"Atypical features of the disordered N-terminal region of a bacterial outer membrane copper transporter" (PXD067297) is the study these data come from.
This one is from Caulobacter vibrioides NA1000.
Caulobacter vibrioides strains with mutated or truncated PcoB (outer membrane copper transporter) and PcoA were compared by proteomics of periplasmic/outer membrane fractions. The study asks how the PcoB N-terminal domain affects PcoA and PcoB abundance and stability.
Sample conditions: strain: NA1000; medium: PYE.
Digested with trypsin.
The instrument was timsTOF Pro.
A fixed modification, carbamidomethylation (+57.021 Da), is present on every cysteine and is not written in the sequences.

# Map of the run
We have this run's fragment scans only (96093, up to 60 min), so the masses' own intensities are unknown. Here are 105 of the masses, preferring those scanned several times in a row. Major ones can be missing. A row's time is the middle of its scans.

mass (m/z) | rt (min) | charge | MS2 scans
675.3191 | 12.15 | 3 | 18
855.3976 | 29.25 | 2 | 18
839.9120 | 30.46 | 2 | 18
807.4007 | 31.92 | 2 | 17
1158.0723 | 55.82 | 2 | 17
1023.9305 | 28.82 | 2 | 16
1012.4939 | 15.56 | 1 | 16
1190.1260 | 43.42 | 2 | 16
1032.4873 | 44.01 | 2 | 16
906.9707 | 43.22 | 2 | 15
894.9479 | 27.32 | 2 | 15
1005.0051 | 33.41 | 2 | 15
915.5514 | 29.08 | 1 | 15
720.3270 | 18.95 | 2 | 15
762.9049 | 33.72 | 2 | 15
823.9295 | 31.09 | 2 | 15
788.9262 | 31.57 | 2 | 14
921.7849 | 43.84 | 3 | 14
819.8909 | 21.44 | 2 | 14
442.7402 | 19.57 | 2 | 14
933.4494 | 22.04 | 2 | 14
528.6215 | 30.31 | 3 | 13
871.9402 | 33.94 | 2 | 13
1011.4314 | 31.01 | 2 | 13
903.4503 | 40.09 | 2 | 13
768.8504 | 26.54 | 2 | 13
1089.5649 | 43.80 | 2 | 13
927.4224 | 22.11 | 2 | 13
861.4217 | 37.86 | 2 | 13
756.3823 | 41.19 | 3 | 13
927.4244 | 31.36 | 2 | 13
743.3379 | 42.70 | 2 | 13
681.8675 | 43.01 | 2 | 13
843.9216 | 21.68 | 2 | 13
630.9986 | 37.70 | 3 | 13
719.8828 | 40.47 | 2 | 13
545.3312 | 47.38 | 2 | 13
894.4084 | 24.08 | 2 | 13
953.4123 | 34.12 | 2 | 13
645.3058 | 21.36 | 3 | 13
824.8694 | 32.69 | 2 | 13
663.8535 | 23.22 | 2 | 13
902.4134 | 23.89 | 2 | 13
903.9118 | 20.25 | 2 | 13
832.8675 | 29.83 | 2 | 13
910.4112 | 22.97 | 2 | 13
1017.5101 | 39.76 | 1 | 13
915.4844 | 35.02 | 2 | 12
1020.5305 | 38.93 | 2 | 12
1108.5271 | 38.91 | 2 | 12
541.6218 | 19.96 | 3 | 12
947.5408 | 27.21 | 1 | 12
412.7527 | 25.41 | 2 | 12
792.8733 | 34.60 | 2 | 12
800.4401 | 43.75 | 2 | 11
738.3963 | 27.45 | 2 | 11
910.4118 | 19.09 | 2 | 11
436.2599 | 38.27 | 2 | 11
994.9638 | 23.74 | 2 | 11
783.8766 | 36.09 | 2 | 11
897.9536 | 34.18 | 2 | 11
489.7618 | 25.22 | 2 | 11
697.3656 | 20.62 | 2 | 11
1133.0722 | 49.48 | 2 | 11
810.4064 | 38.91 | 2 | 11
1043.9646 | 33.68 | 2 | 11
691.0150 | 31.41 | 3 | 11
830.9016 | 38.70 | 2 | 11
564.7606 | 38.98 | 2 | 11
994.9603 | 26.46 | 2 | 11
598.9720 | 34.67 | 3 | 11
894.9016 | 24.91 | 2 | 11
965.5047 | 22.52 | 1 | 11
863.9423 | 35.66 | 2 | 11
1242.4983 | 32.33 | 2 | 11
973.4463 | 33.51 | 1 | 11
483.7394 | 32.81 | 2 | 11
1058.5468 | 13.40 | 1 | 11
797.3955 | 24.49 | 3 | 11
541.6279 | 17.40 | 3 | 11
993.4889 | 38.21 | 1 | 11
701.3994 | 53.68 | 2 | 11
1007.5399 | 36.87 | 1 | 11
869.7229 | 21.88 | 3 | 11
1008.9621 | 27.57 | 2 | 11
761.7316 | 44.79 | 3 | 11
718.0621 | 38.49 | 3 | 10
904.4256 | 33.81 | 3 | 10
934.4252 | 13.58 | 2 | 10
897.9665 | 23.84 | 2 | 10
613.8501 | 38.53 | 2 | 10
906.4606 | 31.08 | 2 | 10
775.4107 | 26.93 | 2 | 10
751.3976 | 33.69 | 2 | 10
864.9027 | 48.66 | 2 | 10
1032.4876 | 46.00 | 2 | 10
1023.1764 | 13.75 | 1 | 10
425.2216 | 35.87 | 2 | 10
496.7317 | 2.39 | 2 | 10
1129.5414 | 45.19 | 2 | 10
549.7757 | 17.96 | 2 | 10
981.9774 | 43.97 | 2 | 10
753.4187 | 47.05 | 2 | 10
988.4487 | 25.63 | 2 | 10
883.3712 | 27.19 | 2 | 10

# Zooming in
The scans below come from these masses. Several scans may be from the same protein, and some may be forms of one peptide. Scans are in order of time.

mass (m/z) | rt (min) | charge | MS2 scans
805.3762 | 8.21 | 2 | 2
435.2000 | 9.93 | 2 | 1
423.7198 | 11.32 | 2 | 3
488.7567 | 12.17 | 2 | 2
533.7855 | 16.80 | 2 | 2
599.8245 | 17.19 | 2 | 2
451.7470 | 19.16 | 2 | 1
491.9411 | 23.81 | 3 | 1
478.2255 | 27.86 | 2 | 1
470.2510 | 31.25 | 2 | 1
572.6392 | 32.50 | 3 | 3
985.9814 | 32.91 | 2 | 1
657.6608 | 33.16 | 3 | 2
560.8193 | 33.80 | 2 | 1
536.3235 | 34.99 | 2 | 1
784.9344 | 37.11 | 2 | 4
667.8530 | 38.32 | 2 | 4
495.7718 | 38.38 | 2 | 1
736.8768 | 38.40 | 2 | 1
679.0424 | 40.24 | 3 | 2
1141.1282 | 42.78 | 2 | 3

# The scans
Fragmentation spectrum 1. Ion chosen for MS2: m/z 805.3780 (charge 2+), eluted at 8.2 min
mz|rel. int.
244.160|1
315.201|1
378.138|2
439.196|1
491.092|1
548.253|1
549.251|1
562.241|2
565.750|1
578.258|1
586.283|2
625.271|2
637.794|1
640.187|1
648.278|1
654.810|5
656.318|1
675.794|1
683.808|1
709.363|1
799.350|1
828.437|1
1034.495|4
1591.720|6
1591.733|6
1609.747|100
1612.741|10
Match: ATEHHGTTETTEAPK - 0.90
Source protein: ATP synthase subunit b (atpF, A0A0H3C3F7)
Peak labels: 315.201: y3, 439.196: b4, 586.283: y11++, 648.278: b12++, 654.810: y12++, 683.808: b13++, 1034.495: y10, 1609.747: precursor

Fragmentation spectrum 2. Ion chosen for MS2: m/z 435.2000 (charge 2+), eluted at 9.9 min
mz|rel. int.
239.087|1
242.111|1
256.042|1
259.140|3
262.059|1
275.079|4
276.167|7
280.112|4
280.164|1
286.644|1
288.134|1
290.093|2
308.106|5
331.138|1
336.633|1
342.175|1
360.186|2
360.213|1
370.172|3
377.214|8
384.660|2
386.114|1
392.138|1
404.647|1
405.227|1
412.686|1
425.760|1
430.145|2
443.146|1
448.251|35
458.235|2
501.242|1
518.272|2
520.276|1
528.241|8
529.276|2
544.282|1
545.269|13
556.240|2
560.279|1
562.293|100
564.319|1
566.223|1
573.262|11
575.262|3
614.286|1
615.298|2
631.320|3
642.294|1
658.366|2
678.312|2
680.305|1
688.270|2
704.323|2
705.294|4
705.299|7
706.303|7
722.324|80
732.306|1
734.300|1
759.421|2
Match: FCNATTR - 0.99
Source protein: TonB-dependent outer membrane receptor (CCNA_01149, A0A0H3C8R7)
Peak labels: 259.140: y2-NH3, 275.079: int CN, 276.167: y2, 280.112: a2, 290.093: b2-H2O, 308.106: b2, 360.186: y3-NH3, 377.214: y3, 448.251: y4, 544.282: y5-H2O, 545.269: y5-NH3, 562.293: y5, 705.299: y6-NH3, 722.324: y6

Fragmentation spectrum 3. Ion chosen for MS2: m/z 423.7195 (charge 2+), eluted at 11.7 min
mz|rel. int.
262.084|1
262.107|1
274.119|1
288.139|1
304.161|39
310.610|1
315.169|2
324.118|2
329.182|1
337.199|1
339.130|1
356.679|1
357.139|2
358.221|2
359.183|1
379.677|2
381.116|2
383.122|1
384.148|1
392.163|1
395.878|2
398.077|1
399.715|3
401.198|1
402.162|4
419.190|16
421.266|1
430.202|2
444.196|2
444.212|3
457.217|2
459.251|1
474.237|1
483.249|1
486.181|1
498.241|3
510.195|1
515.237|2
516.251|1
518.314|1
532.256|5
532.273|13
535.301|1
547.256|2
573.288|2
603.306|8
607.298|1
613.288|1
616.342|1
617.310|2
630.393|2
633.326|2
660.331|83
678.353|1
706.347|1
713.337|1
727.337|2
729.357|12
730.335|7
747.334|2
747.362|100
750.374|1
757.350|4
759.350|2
Match: VSGAIDER - 0.99
Source protein: ATP synthase subunit b (atpF, A0A0H3C3F7)
Peak labels: 304.161: y2, 315.169: b4, 329.182: int SGAI, 402.162: y3-NH3, 419.190: y3, 515.237: y4-NH3, 532.273: y4, 603.306: y5, 660.331: y6, 729.357: y7-H2O, 730.335: y7-NH3, 747.362: y7

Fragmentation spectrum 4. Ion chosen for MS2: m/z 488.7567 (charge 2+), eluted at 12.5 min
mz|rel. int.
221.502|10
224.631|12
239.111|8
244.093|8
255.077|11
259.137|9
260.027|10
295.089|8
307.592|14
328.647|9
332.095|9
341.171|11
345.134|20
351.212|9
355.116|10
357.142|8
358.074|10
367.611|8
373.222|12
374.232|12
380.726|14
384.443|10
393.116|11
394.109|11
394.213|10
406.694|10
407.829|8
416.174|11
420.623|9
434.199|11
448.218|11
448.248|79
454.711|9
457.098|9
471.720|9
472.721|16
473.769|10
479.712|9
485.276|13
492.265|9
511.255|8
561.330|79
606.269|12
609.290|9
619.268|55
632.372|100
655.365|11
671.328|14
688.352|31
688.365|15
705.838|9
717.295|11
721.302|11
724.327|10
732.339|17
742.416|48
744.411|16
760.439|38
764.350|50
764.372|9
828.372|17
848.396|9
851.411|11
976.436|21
Match: SEQAITATR - 0.98
Source protein: ORF6N domain protein (CCNA_03466, A0A0H3CDC7)
Peak labels: 224.631: y4++, 259.137: y2-NH3, 345.134: b3, 380.726: y7++, 416.174: b4, 448.248: y4, 511.255: b5-H2O, 561.330: y5, 632.372: y6, 742.416: y7-H2O, 760.439: y7

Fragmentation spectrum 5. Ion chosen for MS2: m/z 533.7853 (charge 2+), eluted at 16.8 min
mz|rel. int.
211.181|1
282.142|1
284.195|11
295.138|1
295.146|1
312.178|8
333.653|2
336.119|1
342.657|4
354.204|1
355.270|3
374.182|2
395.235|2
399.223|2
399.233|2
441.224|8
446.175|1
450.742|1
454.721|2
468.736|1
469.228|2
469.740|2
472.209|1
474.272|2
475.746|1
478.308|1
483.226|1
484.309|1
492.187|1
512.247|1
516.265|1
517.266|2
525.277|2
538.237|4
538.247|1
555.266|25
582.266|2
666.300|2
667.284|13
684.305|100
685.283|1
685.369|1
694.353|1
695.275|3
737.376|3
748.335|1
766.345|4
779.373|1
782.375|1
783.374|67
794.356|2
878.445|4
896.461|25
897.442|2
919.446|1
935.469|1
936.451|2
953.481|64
Match: IGLVENEHR - 0.99
Source protein: Aminotransferase (CCNA_01446, A0A0H3C7C8)
Peak labels: 284.195: b3, 312.178: y2, 333.653: y5-H2O++, 342.657: y5++, 399.223: int GLVE, 441.224: y3, 468.736: y8-NH3++, 525.277: precursor-NH3++, 538.237: y4-NH3, 555.266: y4, 666.300: y5-H2O, 667.284: y5-NH3, 684.305: y5, 737.376: b7-H2O, 766.345: y6-NH3, 783.374: y6, 878.445: y7-H2O, 896.461: y7, 935.469: y8-H2O, 936.451: y8-NH3, 953.481: y8

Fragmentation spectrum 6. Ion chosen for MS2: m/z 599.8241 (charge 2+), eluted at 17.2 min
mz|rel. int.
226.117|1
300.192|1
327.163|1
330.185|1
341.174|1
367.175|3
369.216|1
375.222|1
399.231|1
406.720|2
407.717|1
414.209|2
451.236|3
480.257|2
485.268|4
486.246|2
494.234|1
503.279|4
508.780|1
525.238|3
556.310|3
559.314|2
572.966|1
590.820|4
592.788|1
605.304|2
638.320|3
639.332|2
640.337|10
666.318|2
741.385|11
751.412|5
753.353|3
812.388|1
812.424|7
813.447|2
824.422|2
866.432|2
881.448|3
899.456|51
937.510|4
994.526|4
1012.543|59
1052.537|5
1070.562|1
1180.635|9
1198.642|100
Match: SVISATHQIDK - 0.99
Source protein: TonB-dependent outer membrane receptor (CCNA_01149, A0A0H3C8R7)
Peak labels: 300.192: b3, 369.216: b4-H2O, 375.222: y3, 406.720: y7++, 480.257: int THQI, 485.268: y4-H2O, 486.246: y4-NH3, 494.234: int HQID, 503.279: y4, 556.310: y10++, 559.314: b6, 590.820: precursor-H2O++, 640.337: y5, 741.385: y6, 812.424: y7, 824.422: b8, 881.448: y8-H2O, 899.456: y8, 937.510: b9, 994.526: y9-H2O, 1012.543: y9, 1052.537: b10, 1198.642: precursor

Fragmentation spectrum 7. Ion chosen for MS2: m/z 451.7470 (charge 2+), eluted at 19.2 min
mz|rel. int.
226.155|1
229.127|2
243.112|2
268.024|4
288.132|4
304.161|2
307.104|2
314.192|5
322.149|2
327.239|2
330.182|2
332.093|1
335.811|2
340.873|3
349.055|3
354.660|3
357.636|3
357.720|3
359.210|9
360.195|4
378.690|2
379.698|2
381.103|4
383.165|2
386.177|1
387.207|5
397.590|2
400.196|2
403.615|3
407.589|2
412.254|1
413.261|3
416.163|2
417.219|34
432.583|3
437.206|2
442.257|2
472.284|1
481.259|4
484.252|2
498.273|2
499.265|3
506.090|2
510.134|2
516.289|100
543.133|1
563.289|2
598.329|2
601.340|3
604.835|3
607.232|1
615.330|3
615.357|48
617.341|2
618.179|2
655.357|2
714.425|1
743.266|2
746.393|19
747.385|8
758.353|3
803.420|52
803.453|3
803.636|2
Match: VGMVVGNAR - 0.99
Source protein: Aminotransferase (CCNA_01446, A0A0H3C7C8)
Peak labels: 229.127: y2-NH3, 330.182: int MVV, 359.210: a4, 360.195: y3, 387.207: b4, 400.196: y4-NH3, 417.219: y4, 499.265: y5-NH3, 516.289: y5, 598.329: y6-NH3, 615.357: y6, 746.393: y7, 803.420: y8

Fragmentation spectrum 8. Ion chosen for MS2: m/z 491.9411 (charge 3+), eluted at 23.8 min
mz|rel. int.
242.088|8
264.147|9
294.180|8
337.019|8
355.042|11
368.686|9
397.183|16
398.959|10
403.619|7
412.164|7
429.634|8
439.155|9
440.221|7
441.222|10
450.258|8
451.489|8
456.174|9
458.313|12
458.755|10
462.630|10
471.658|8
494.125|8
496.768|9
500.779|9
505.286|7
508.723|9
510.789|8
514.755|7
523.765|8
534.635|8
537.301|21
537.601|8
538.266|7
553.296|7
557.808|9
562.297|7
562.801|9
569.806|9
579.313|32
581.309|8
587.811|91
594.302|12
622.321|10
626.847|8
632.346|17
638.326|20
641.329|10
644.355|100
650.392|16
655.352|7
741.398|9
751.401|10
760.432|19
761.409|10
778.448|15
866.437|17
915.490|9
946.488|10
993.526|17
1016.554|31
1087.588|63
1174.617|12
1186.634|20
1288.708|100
Relative to scan 6, the neutral mass is about 275.17 Da heavier. Moved by the same mass: scan 6's y3 to 650.392 (y5 here), y4 to 778.448 (y6 here), y5 to 915.490 (y7 here), y6 to 1016.554 (y8 here), y7 to 1087.588 (y9 here).
Match: SVISATHQIDKFK - 0.99
Source protein: TonB-dependent outer membrane receptor (CCNA_01149, A0A0H3C8R7)
Peak labels: 294.180: y2, 397.183: int SATH, 537.301: y4, 587.811: y10++, 644.355: y11++, 650.392: y5, 655.352: b12-H2O++, 760.432: y6-H2O, 761.409: y6-NH3, 778.448: y6, 915.490: y7, 1016.554: y8, 1087.588: y9, 1174.617: y10

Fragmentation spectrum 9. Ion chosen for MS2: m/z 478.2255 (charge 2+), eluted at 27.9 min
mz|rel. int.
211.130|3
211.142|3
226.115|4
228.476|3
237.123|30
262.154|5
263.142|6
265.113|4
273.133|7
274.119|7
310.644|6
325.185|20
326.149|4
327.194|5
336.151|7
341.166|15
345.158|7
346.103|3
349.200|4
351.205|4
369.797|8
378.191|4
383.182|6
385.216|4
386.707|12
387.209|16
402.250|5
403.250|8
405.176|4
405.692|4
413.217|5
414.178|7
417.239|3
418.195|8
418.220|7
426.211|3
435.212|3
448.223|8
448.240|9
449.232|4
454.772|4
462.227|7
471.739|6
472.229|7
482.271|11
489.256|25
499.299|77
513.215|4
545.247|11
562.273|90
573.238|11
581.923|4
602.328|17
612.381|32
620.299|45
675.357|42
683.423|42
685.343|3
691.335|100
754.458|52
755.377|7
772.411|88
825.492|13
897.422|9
Match: TYAMAGWR - 0.98
Source protein: Aminotransferase (CCNA_01446, A0A0H3C7C8)
Peak labels: 237.123: a2, 336.151: b3, 418.220: y3, 472.229: y4-NH3, 489.256: y4, 620.299: y5, 691.335: y6
Further peaks fit a co-eluting peptide: MAAALPQVR (2+, m/z 478.77): 345.158: b4, 499.299: y4, 612.381: y5, 683.423: y6, 754.458: y7, 825.492: y8

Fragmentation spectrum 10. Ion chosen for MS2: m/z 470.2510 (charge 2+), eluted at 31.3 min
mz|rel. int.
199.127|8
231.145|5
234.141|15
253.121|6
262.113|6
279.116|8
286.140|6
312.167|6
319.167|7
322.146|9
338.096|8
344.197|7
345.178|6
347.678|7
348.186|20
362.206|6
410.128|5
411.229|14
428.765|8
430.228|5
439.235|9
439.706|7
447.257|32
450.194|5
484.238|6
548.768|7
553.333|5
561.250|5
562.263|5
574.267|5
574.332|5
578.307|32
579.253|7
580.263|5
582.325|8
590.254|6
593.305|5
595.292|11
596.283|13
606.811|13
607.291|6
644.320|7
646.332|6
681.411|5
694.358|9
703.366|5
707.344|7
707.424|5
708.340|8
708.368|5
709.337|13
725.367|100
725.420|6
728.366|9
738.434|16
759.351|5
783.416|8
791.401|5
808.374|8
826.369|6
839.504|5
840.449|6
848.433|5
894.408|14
Match: TLFMVNSK - 0.99
Source protein: TonB-dependent outer membrane receptor (CCNA_01149, A0A0H3C8R7)
Peak labels: 234.141: y2, 344.197: b3-H2O, 348.186: y3, 362.206: b3, 430.228: y4-NH3, 447.257: y4, 578.307: y5, 707.344: y6-H2O, 708.340: y6-NH3, 725.367: y6

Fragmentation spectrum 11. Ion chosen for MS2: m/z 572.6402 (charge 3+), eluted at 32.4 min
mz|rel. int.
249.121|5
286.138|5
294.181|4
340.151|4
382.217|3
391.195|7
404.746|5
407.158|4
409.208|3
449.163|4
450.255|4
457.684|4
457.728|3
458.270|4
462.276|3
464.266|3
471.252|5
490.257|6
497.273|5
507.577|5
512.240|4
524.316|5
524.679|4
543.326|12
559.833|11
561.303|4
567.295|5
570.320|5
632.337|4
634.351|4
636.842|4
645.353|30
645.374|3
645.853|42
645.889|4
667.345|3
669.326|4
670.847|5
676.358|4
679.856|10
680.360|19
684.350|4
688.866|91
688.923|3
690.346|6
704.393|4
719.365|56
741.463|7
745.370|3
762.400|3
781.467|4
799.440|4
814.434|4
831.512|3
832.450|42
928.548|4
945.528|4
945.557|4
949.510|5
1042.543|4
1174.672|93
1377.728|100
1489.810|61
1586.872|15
Match: EPISDGATFVRPASLR - 0.90
Source protein: TonB-dependent outer membrane receptor (CCNA_01149, A0A0H3C8R7)
Peak labels: 409.208: b4-H2O, 497.273: y14+++, 543.326: y5, 636.842: y12-NH3++, 645.353: y12++, 645.853: y12++ M+1, 679.856: y13-H2O++, 680.360: y13-NH3++, 688.866: y13++, 762.400: b15-H2O++, 781.467: y7-NH3, 928.548: y8-NH3, 945.557: y8, 1174.672: y11, 1489.810: y14, 1586.872: y15

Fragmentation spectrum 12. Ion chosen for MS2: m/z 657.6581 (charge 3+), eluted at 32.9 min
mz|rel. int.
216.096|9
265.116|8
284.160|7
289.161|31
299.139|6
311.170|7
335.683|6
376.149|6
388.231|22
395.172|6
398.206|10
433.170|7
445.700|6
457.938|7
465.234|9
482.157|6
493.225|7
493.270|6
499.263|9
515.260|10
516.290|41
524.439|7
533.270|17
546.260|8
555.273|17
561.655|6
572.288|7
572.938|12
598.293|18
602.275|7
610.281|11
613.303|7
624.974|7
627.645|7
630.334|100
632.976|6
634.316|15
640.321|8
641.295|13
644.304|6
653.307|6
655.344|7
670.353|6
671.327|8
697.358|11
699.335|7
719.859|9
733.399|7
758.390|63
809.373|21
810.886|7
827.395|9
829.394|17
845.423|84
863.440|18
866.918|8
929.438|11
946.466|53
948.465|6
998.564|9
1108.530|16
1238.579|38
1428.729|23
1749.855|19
Match: GFINTTVEYTSQNQVNR - 0.99
Source protein: TonB-dependent outer membrane receptor (CCNA_01149, A0A0H3C8R7)
Peak labels: 265.116: int YT, 289.161: y2, 388.231: y3, 465.234: y8-NH3++, 499.263: y4-NH3, 515.260: b5-H2O, 516.290: y4, 533.270: b5, 546.260: y9-H2O++, 555.273: y9++, 613.303: y5-NH3, 630.334: y5, 634.316: b6, 719.859: y12++, 733.399: b7, 758.390: y6, 827.395: y14++, 845.423: y7, 929.438: y8-NH3, 946.466: y8, 948.465: y16-H2O++, 1108.530: b10-H2O, 1238.579: y10, 1749.855: y15-NH3

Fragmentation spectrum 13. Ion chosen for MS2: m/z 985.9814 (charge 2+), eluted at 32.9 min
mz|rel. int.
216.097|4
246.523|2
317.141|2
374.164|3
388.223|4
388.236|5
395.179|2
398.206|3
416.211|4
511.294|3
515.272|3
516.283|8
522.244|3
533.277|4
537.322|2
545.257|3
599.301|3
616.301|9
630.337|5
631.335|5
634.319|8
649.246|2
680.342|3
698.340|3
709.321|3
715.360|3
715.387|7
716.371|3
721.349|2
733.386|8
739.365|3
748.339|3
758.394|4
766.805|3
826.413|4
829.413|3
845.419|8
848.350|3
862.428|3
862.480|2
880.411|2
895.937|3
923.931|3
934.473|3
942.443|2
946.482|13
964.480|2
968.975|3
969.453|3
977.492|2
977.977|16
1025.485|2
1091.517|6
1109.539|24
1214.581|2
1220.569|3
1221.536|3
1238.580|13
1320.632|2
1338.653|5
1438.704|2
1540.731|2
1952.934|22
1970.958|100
Same neutral mass as scan 12, at another charge and at about the same time. Recurring here: scan 12's b7, y3, y4, y5, y6, y7, y8 and y10.
Match: GFINTTVEYTSQNQVNR - 0.99
Source protein: TonB-dependent outer membrane receptor (CCNA_01149, A0A0H3C8R7)
Peak labels: 388.236: y3, 516.283: y4, 533.277: b5, 616.301: b6-H2O, 630.337: y5, 634.319: b6, 715.387: b7-H2O, 716.371: b7-NH3, 733.386: b7, 758.394: y6, 845.419: y7, 862.428: b8, 946.482: y8, 1025.485: b9, 1091.517: y9-H2O, 1109.539: y9, 1220.569: y10-H2O, 1221.536: y10-NH3, 1238.580: y10, 1320.632: y11-NH3, 1438.704: y12, 1970.958: precursor

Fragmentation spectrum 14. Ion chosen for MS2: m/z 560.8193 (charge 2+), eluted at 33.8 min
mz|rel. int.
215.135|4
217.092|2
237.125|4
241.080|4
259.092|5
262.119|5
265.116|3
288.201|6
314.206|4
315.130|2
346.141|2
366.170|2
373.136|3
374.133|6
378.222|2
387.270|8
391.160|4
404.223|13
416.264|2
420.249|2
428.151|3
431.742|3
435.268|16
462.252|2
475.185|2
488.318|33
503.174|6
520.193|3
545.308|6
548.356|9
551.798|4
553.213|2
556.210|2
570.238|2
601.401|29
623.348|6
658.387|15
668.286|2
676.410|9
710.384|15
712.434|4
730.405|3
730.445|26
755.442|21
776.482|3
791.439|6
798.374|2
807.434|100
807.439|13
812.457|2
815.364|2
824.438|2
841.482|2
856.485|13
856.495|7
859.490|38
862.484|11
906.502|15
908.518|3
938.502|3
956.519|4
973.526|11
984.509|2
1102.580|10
Match: TLVPSYTLAR - 0.90
Source protein: TonB-dependent outer membrane receptor (CCNA_01149, A0A0H3C8R7)
Peak labels: 215.135: b2, 314.206: b3, 404.223: y7++, 623.348: y5, 710.384: y6, 807.434: y7, 906.502: y8
Further peaks fit a co-eluting peptide: EEADQIFLR (2+, m/z 560.78): 259.092: b2, 288.201: y2, 435.268: y3, 548.356: y4, 676.410: y5, 791.439: y6

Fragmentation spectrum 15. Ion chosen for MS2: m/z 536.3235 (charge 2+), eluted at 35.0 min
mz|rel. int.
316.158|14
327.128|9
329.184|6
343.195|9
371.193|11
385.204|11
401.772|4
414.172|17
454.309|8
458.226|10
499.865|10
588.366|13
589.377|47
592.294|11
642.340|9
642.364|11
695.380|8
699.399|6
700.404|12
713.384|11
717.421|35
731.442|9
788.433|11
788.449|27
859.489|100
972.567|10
Match: VLAAEGLASLK - 0.99
Source protein: ORF6N domain protein (CCNA_03466, A0A0H3CDC7)
Peak labels: 371.193: int AEGL, 385.204: int LAAE, 588.366: y6, 699.399: y7-H2O, 717.421: y7, 788.449: y8, 859.489: y9, 972.567: y10

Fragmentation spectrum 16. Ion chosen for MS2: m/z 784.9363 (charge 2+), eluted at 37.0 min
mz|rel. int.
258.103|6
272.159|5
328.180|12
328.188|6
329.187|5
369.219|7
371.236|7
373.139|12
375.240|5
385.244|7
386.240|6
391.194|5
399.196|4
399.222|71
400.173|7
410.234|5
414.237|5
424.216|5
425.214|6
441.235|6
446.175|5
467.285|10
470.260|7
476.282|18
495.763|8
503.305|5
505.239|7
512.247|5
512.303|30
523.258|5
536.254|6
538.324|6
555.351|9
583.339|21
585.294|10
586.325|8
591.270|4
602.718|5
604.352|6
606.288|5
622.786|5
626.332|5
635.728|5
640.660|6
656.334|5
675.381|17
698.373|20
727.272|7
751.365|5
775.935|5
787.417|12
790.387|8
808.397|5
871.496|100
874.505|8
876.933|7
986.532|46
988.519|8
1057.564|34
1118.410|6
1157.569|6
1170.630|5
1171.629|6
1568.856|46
Match: VLDAIADPVAQTTVR - 0.99
Source protein: ORF6N domain protein (CCNA_03466, A0A0H3CDC7)
Peak labels: 328.188: b3, 375.240: y3, 399.222: b4, 476.282: y4, 512.303: b5, 555.351: a6, 583.339: b6, 586.325: y5-H2O, 604.352: y5, 675.381: y6, 698.373: b7, 775.935: precursor-H2O++, 871.496: y8, 986.532: y9, 1057.564: y10, 1170.630: y11, 1171.629: y11 M+1, 1568.856: precursor

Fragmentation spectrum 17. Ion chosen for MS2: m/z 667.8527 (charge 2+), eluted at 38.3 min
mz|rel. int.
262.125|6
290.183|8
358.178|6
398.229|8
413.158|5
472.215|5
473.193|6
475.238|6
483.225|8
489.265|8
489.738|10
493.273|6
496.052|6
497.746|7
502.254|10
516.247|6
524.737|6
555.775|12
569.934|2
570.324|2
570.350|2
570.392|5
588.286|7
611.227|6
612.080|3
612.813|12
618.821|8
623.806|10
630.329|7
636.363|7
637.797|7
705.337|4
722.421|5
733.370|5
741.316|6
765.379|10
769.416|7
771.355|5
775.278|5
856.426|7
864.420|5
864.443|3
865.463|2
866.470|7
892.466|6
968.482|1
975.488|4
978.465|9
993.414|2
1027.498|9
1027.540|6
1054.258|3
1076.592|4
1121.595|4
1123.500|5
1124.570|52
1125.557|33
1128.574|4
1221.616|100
Match: LPPYVFEEVNK - 0.99
Source protein: Aminotransferase (CCNA_01446, A0A0H3C7C8)
Peak labels: 290.183: b3-H2O, 358.178: int PPY, 489.265: y4, 570.324: b5, 765.379: y6, 864.443: y7, 975.488: b8, 1027.498: y8, 1124.570: y9, 1221.616: y10

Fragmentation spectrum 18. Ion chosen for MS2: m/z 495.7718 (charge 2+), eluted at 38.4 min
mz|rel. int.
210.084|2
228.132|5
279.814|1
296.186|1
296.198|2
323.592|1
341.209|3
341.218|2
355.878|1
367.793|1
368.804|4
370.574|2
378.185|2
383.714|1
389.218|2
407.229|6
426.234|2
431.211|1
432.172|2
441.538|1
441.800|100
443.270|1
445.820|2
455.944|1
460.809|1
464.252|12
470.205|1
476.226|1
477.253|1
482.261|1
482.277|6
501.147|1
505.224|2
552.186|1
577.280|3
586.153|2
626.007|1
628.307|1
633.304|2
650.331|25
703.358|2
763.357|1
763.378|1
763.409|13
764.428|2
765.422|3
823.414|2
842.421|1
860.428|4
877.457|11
Match: LNIWGPYK - 0.99
Source protein: TonB-dependent outer membrane receptor (CCNA_01149, A0A0H3C8R7)
Peak labels: 228.132: b2, 341.218: b3, 389.218: y3-H2O, 407.229: y3, 464.252: y4, 633.304: y5-NH3, 650.331: y5, 763.409: y6, 860.428: y7-NH3, 877.457: y7

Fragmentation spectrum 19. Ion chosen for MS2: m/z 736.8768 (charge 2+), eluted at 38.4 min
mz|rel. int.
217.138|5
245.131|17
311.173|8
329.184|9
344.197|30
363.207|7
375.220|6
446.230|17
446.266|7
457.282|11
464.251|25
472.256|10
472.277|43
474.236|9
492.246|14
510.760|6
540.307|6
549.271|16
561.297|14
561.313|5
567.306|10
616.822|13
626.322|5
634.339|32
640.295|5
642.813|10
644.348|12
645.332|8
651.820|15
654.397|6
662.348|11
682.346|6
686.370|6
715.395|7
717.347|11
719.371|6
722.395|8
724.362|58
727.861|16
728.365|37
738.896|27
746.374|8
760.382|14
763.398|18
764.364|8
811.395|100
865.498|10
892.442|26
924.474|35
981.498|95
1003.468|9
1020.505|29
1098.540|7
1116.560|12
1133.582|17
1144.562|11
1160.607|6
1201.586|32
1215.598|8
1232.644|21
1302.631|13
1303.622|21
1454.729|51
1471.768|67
Match: GLTGYGLSYDLSAR - 0.99
Source protein: TonB-dependent outer membrane receptor (CCNA_01149, A0A0H3C8R7)
Peak labels: 311.173: b4-H2O, 329.184: b4, 446.266: y4, 464.251: a5, 474.236: b5-H2O, 492.246: b5, 549.271: b6, 561.297: y5, 642.813: y12-H2O++, 644.348: b7-H2O, 651.820: y12++, 662.348: b7, 724.362: y6, 727.861: precursor-H2O++, 728.365: precursor-NH3++, 811.395: y7, 924.474: y8, 981.498: y9, 1144.562: y10, 1201.586: y11, 1302.631: y12

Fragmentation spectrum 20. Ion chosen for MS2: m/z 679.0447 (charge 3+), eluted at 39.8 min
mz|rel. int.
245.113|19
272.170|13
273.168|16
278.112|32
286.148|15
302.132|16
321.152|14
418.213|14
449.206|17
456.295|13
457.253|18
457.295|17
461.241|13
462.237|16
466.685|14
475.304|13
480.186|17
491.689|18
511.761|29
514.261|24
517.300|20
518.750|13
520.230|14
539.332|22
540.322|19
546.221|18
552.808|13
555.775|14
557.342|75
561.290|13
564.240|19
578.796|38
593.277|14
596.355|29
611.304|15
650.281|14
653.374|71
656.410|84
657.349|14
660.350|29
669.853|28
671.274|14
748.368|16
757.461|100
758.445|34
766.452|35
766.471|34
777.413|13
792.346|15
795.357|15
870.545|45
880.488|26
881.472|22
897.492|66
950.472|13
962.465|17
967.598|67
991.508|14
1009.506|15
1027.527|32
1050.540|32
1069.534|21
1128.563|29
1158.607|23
Match: IKDQFYATTPITVTPAIR - 0.90
Source protein: TonB-dependent outer membrane receptor (CCNA_01149, A0A0H3C8R7)
Peak labels: 456.295: y4, 539.332: y5-H2O, 540.322: y5-NH3, 557.342: y5, 656.410: y6, 757.461: y7, 870.545: y8, 950.472: b8-NH3, 967.598: y9
Further peaks fit a co-eluting peptide: YGGALMLGGVPAPR (2+, m/z 679.87): 462.237: b5, 593.277: b6, 596.355: y6, 653.374: y7

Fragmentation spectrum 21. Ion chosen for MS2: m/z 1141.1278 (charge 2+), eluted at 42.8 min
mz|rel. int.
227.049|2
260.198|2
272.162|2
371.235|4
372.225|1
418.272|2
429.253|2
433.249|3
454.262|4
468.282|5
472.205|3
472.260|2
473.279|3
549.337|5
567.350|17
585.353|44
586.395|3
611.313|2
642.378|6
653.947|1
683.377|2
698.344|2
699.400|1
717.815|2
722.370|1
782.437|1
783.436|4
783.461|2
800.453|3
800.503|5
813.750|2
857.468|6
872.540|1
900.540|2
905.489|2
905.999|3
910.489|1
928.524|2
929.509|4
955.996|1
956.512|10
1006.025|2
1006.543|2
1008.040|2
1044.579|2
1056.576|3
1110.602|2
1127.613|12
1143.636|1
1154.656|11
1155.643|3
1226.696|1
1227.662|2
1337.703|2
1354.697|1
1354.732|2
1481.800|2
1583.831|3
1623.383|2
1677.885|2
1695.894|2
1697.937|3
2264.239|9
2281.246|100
Match: SALVTIGGTGAQAPDAATIPASALK - 0.99
Source protein: TonB-dependent outer membrane receptor (CCNA_01149, A0A0H3C8R7)
Peak labels: 260.198: y2, 272.162: b3, 371.235: b4, 418.272: y4, 454.262: b5-H2O, 567.350: b6-H2O, 585.353: b6, 642.378: b7, 699.400: b8, 782.437: b9-H2O, 783.461: y8-NH3, 800.453: b9, 800.503: y8, 857.468: b10, 905.489: y20++, 905.999: y20++ M+1, 910.489: b11-H2O, 928.524: b11, 955.996: y21++, 1056.576: b12, 1127.613: b13, 1154.656: y12, 1481.800: y16, 1677.885: b19-H2O, 1695.894: b19, 2281.246: precursor

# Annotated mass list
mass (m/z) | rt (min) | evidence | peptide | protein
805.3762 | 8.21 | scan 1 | ATEHHGTTETTEAPK | atpF
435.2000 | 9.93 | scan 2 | FCNATTR | TonB-dependent outer membrane receptor (A0A0H3C8R7)
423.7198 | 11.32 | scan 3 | VSGAIDER | atpF
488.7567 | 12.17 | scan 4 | SEQAITATR | ORF6N domain protein (A0A0H3CDC7)
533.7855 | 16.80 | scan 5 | IGLVENEHR | Aminotransferase (A0A0H3C7C8)
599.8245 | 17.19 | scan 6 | SVISATHQIDK | TonB-dependent outer membrane receptor (A0A0H3C8R7)
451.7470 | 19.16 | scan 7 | VGMVVGNAR | Aminotransferase (A0A0H3C7C8)
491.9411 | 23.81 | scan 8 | SVISATHQIDKFK | TonB-dependent outer membrane receptor (A0A0H3C8R7)
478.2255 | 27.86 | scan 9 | TYAMAGWR | Aminotransferase (A0A0H3C7C8)
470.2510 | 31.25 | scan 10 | TLFMVNSK | TonB-dependent outer membrane receptor (A0A0H3C8R7)
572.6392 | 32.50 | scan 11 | EPISDGATFVRPASLR | TonB-dependent outer membrane receptor (A0A0H3C8R7)
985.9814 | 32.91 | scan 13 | GFINTTVEYTSQNQVNR | TonB-dependent outer membrane receptor (A0A0H3C8R7)
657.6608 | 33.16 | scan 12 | GFINTTVEYTSQNQVNR | TonB-dependent outer membrane receptor (A0A0H3C8R7)
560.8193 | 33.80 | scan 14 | TLVPSYTLAR | TonB-dependent outer membrane receptor (A0A0H3C8R7)
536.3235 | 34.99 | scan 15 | VLAAEGLASLK | ORF6N domain protein (A0A0H3CDC7)
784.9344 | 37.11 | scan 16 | VLDAIADPVAQTTVR | ORF6N domain protein (A0A0H3CDC7)
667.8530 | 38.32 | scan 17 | LPPYVFEEVNK | Aminotransferase (A0A0H3C7C8)
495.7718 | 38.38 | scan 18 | LNIWGPYK | TonB-dependent outer membrane receptor (A0A0H3C8R7)
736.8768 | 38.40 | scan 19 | GLTGYGLSYDLSAR | TonB-dependent outer membrane receptor (A0A0H3C8R7)
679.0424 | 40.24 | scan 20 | IKDQFYATTPITVTPAIR | TonB-dependent outer membrane receptor (A0A0H3C8R7)
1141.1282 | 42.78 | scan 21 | SALVTIGGTGAQAPDAATIPASALK | TonB-dependent outer membrane receptor (A0A0H3C8R7)

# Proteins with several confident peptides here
- Scans 1 and 3: 2 peptides of ATP synthase subunit b (atpF, A0A0H3C3F7). These scans cover residues 2-16 and 56-63 of its 177 residues.
- Scans 2, 6, 8, 10, 11, 12, 13, 14, 18, 19, 20 and 21: 11 peptides of TonB-dependent outer membrane receptor (CCNA_01149, A0A0H3C8R7). These scans cover residues 91-116, 123-130, 135-159, 223-239, 369-382, 473-479, 670-687, 773-785 and 790-797 of its 878 residues.
- Scans 4, 15 and 16: 3 peptides of ORF6N domain protein (CCNA_03466, A0A0H3CDC7). These scans cover residues 102-110, 160-174 and 179-189 of its 267 residues.
- Scans 5, 7, 9 and 17: 4 peptides of Aminotransferase (CCNA_01446, A0A0H3C7C8). These scans cover residues 11-21, 240-256 and 369-377 of its 406 residues.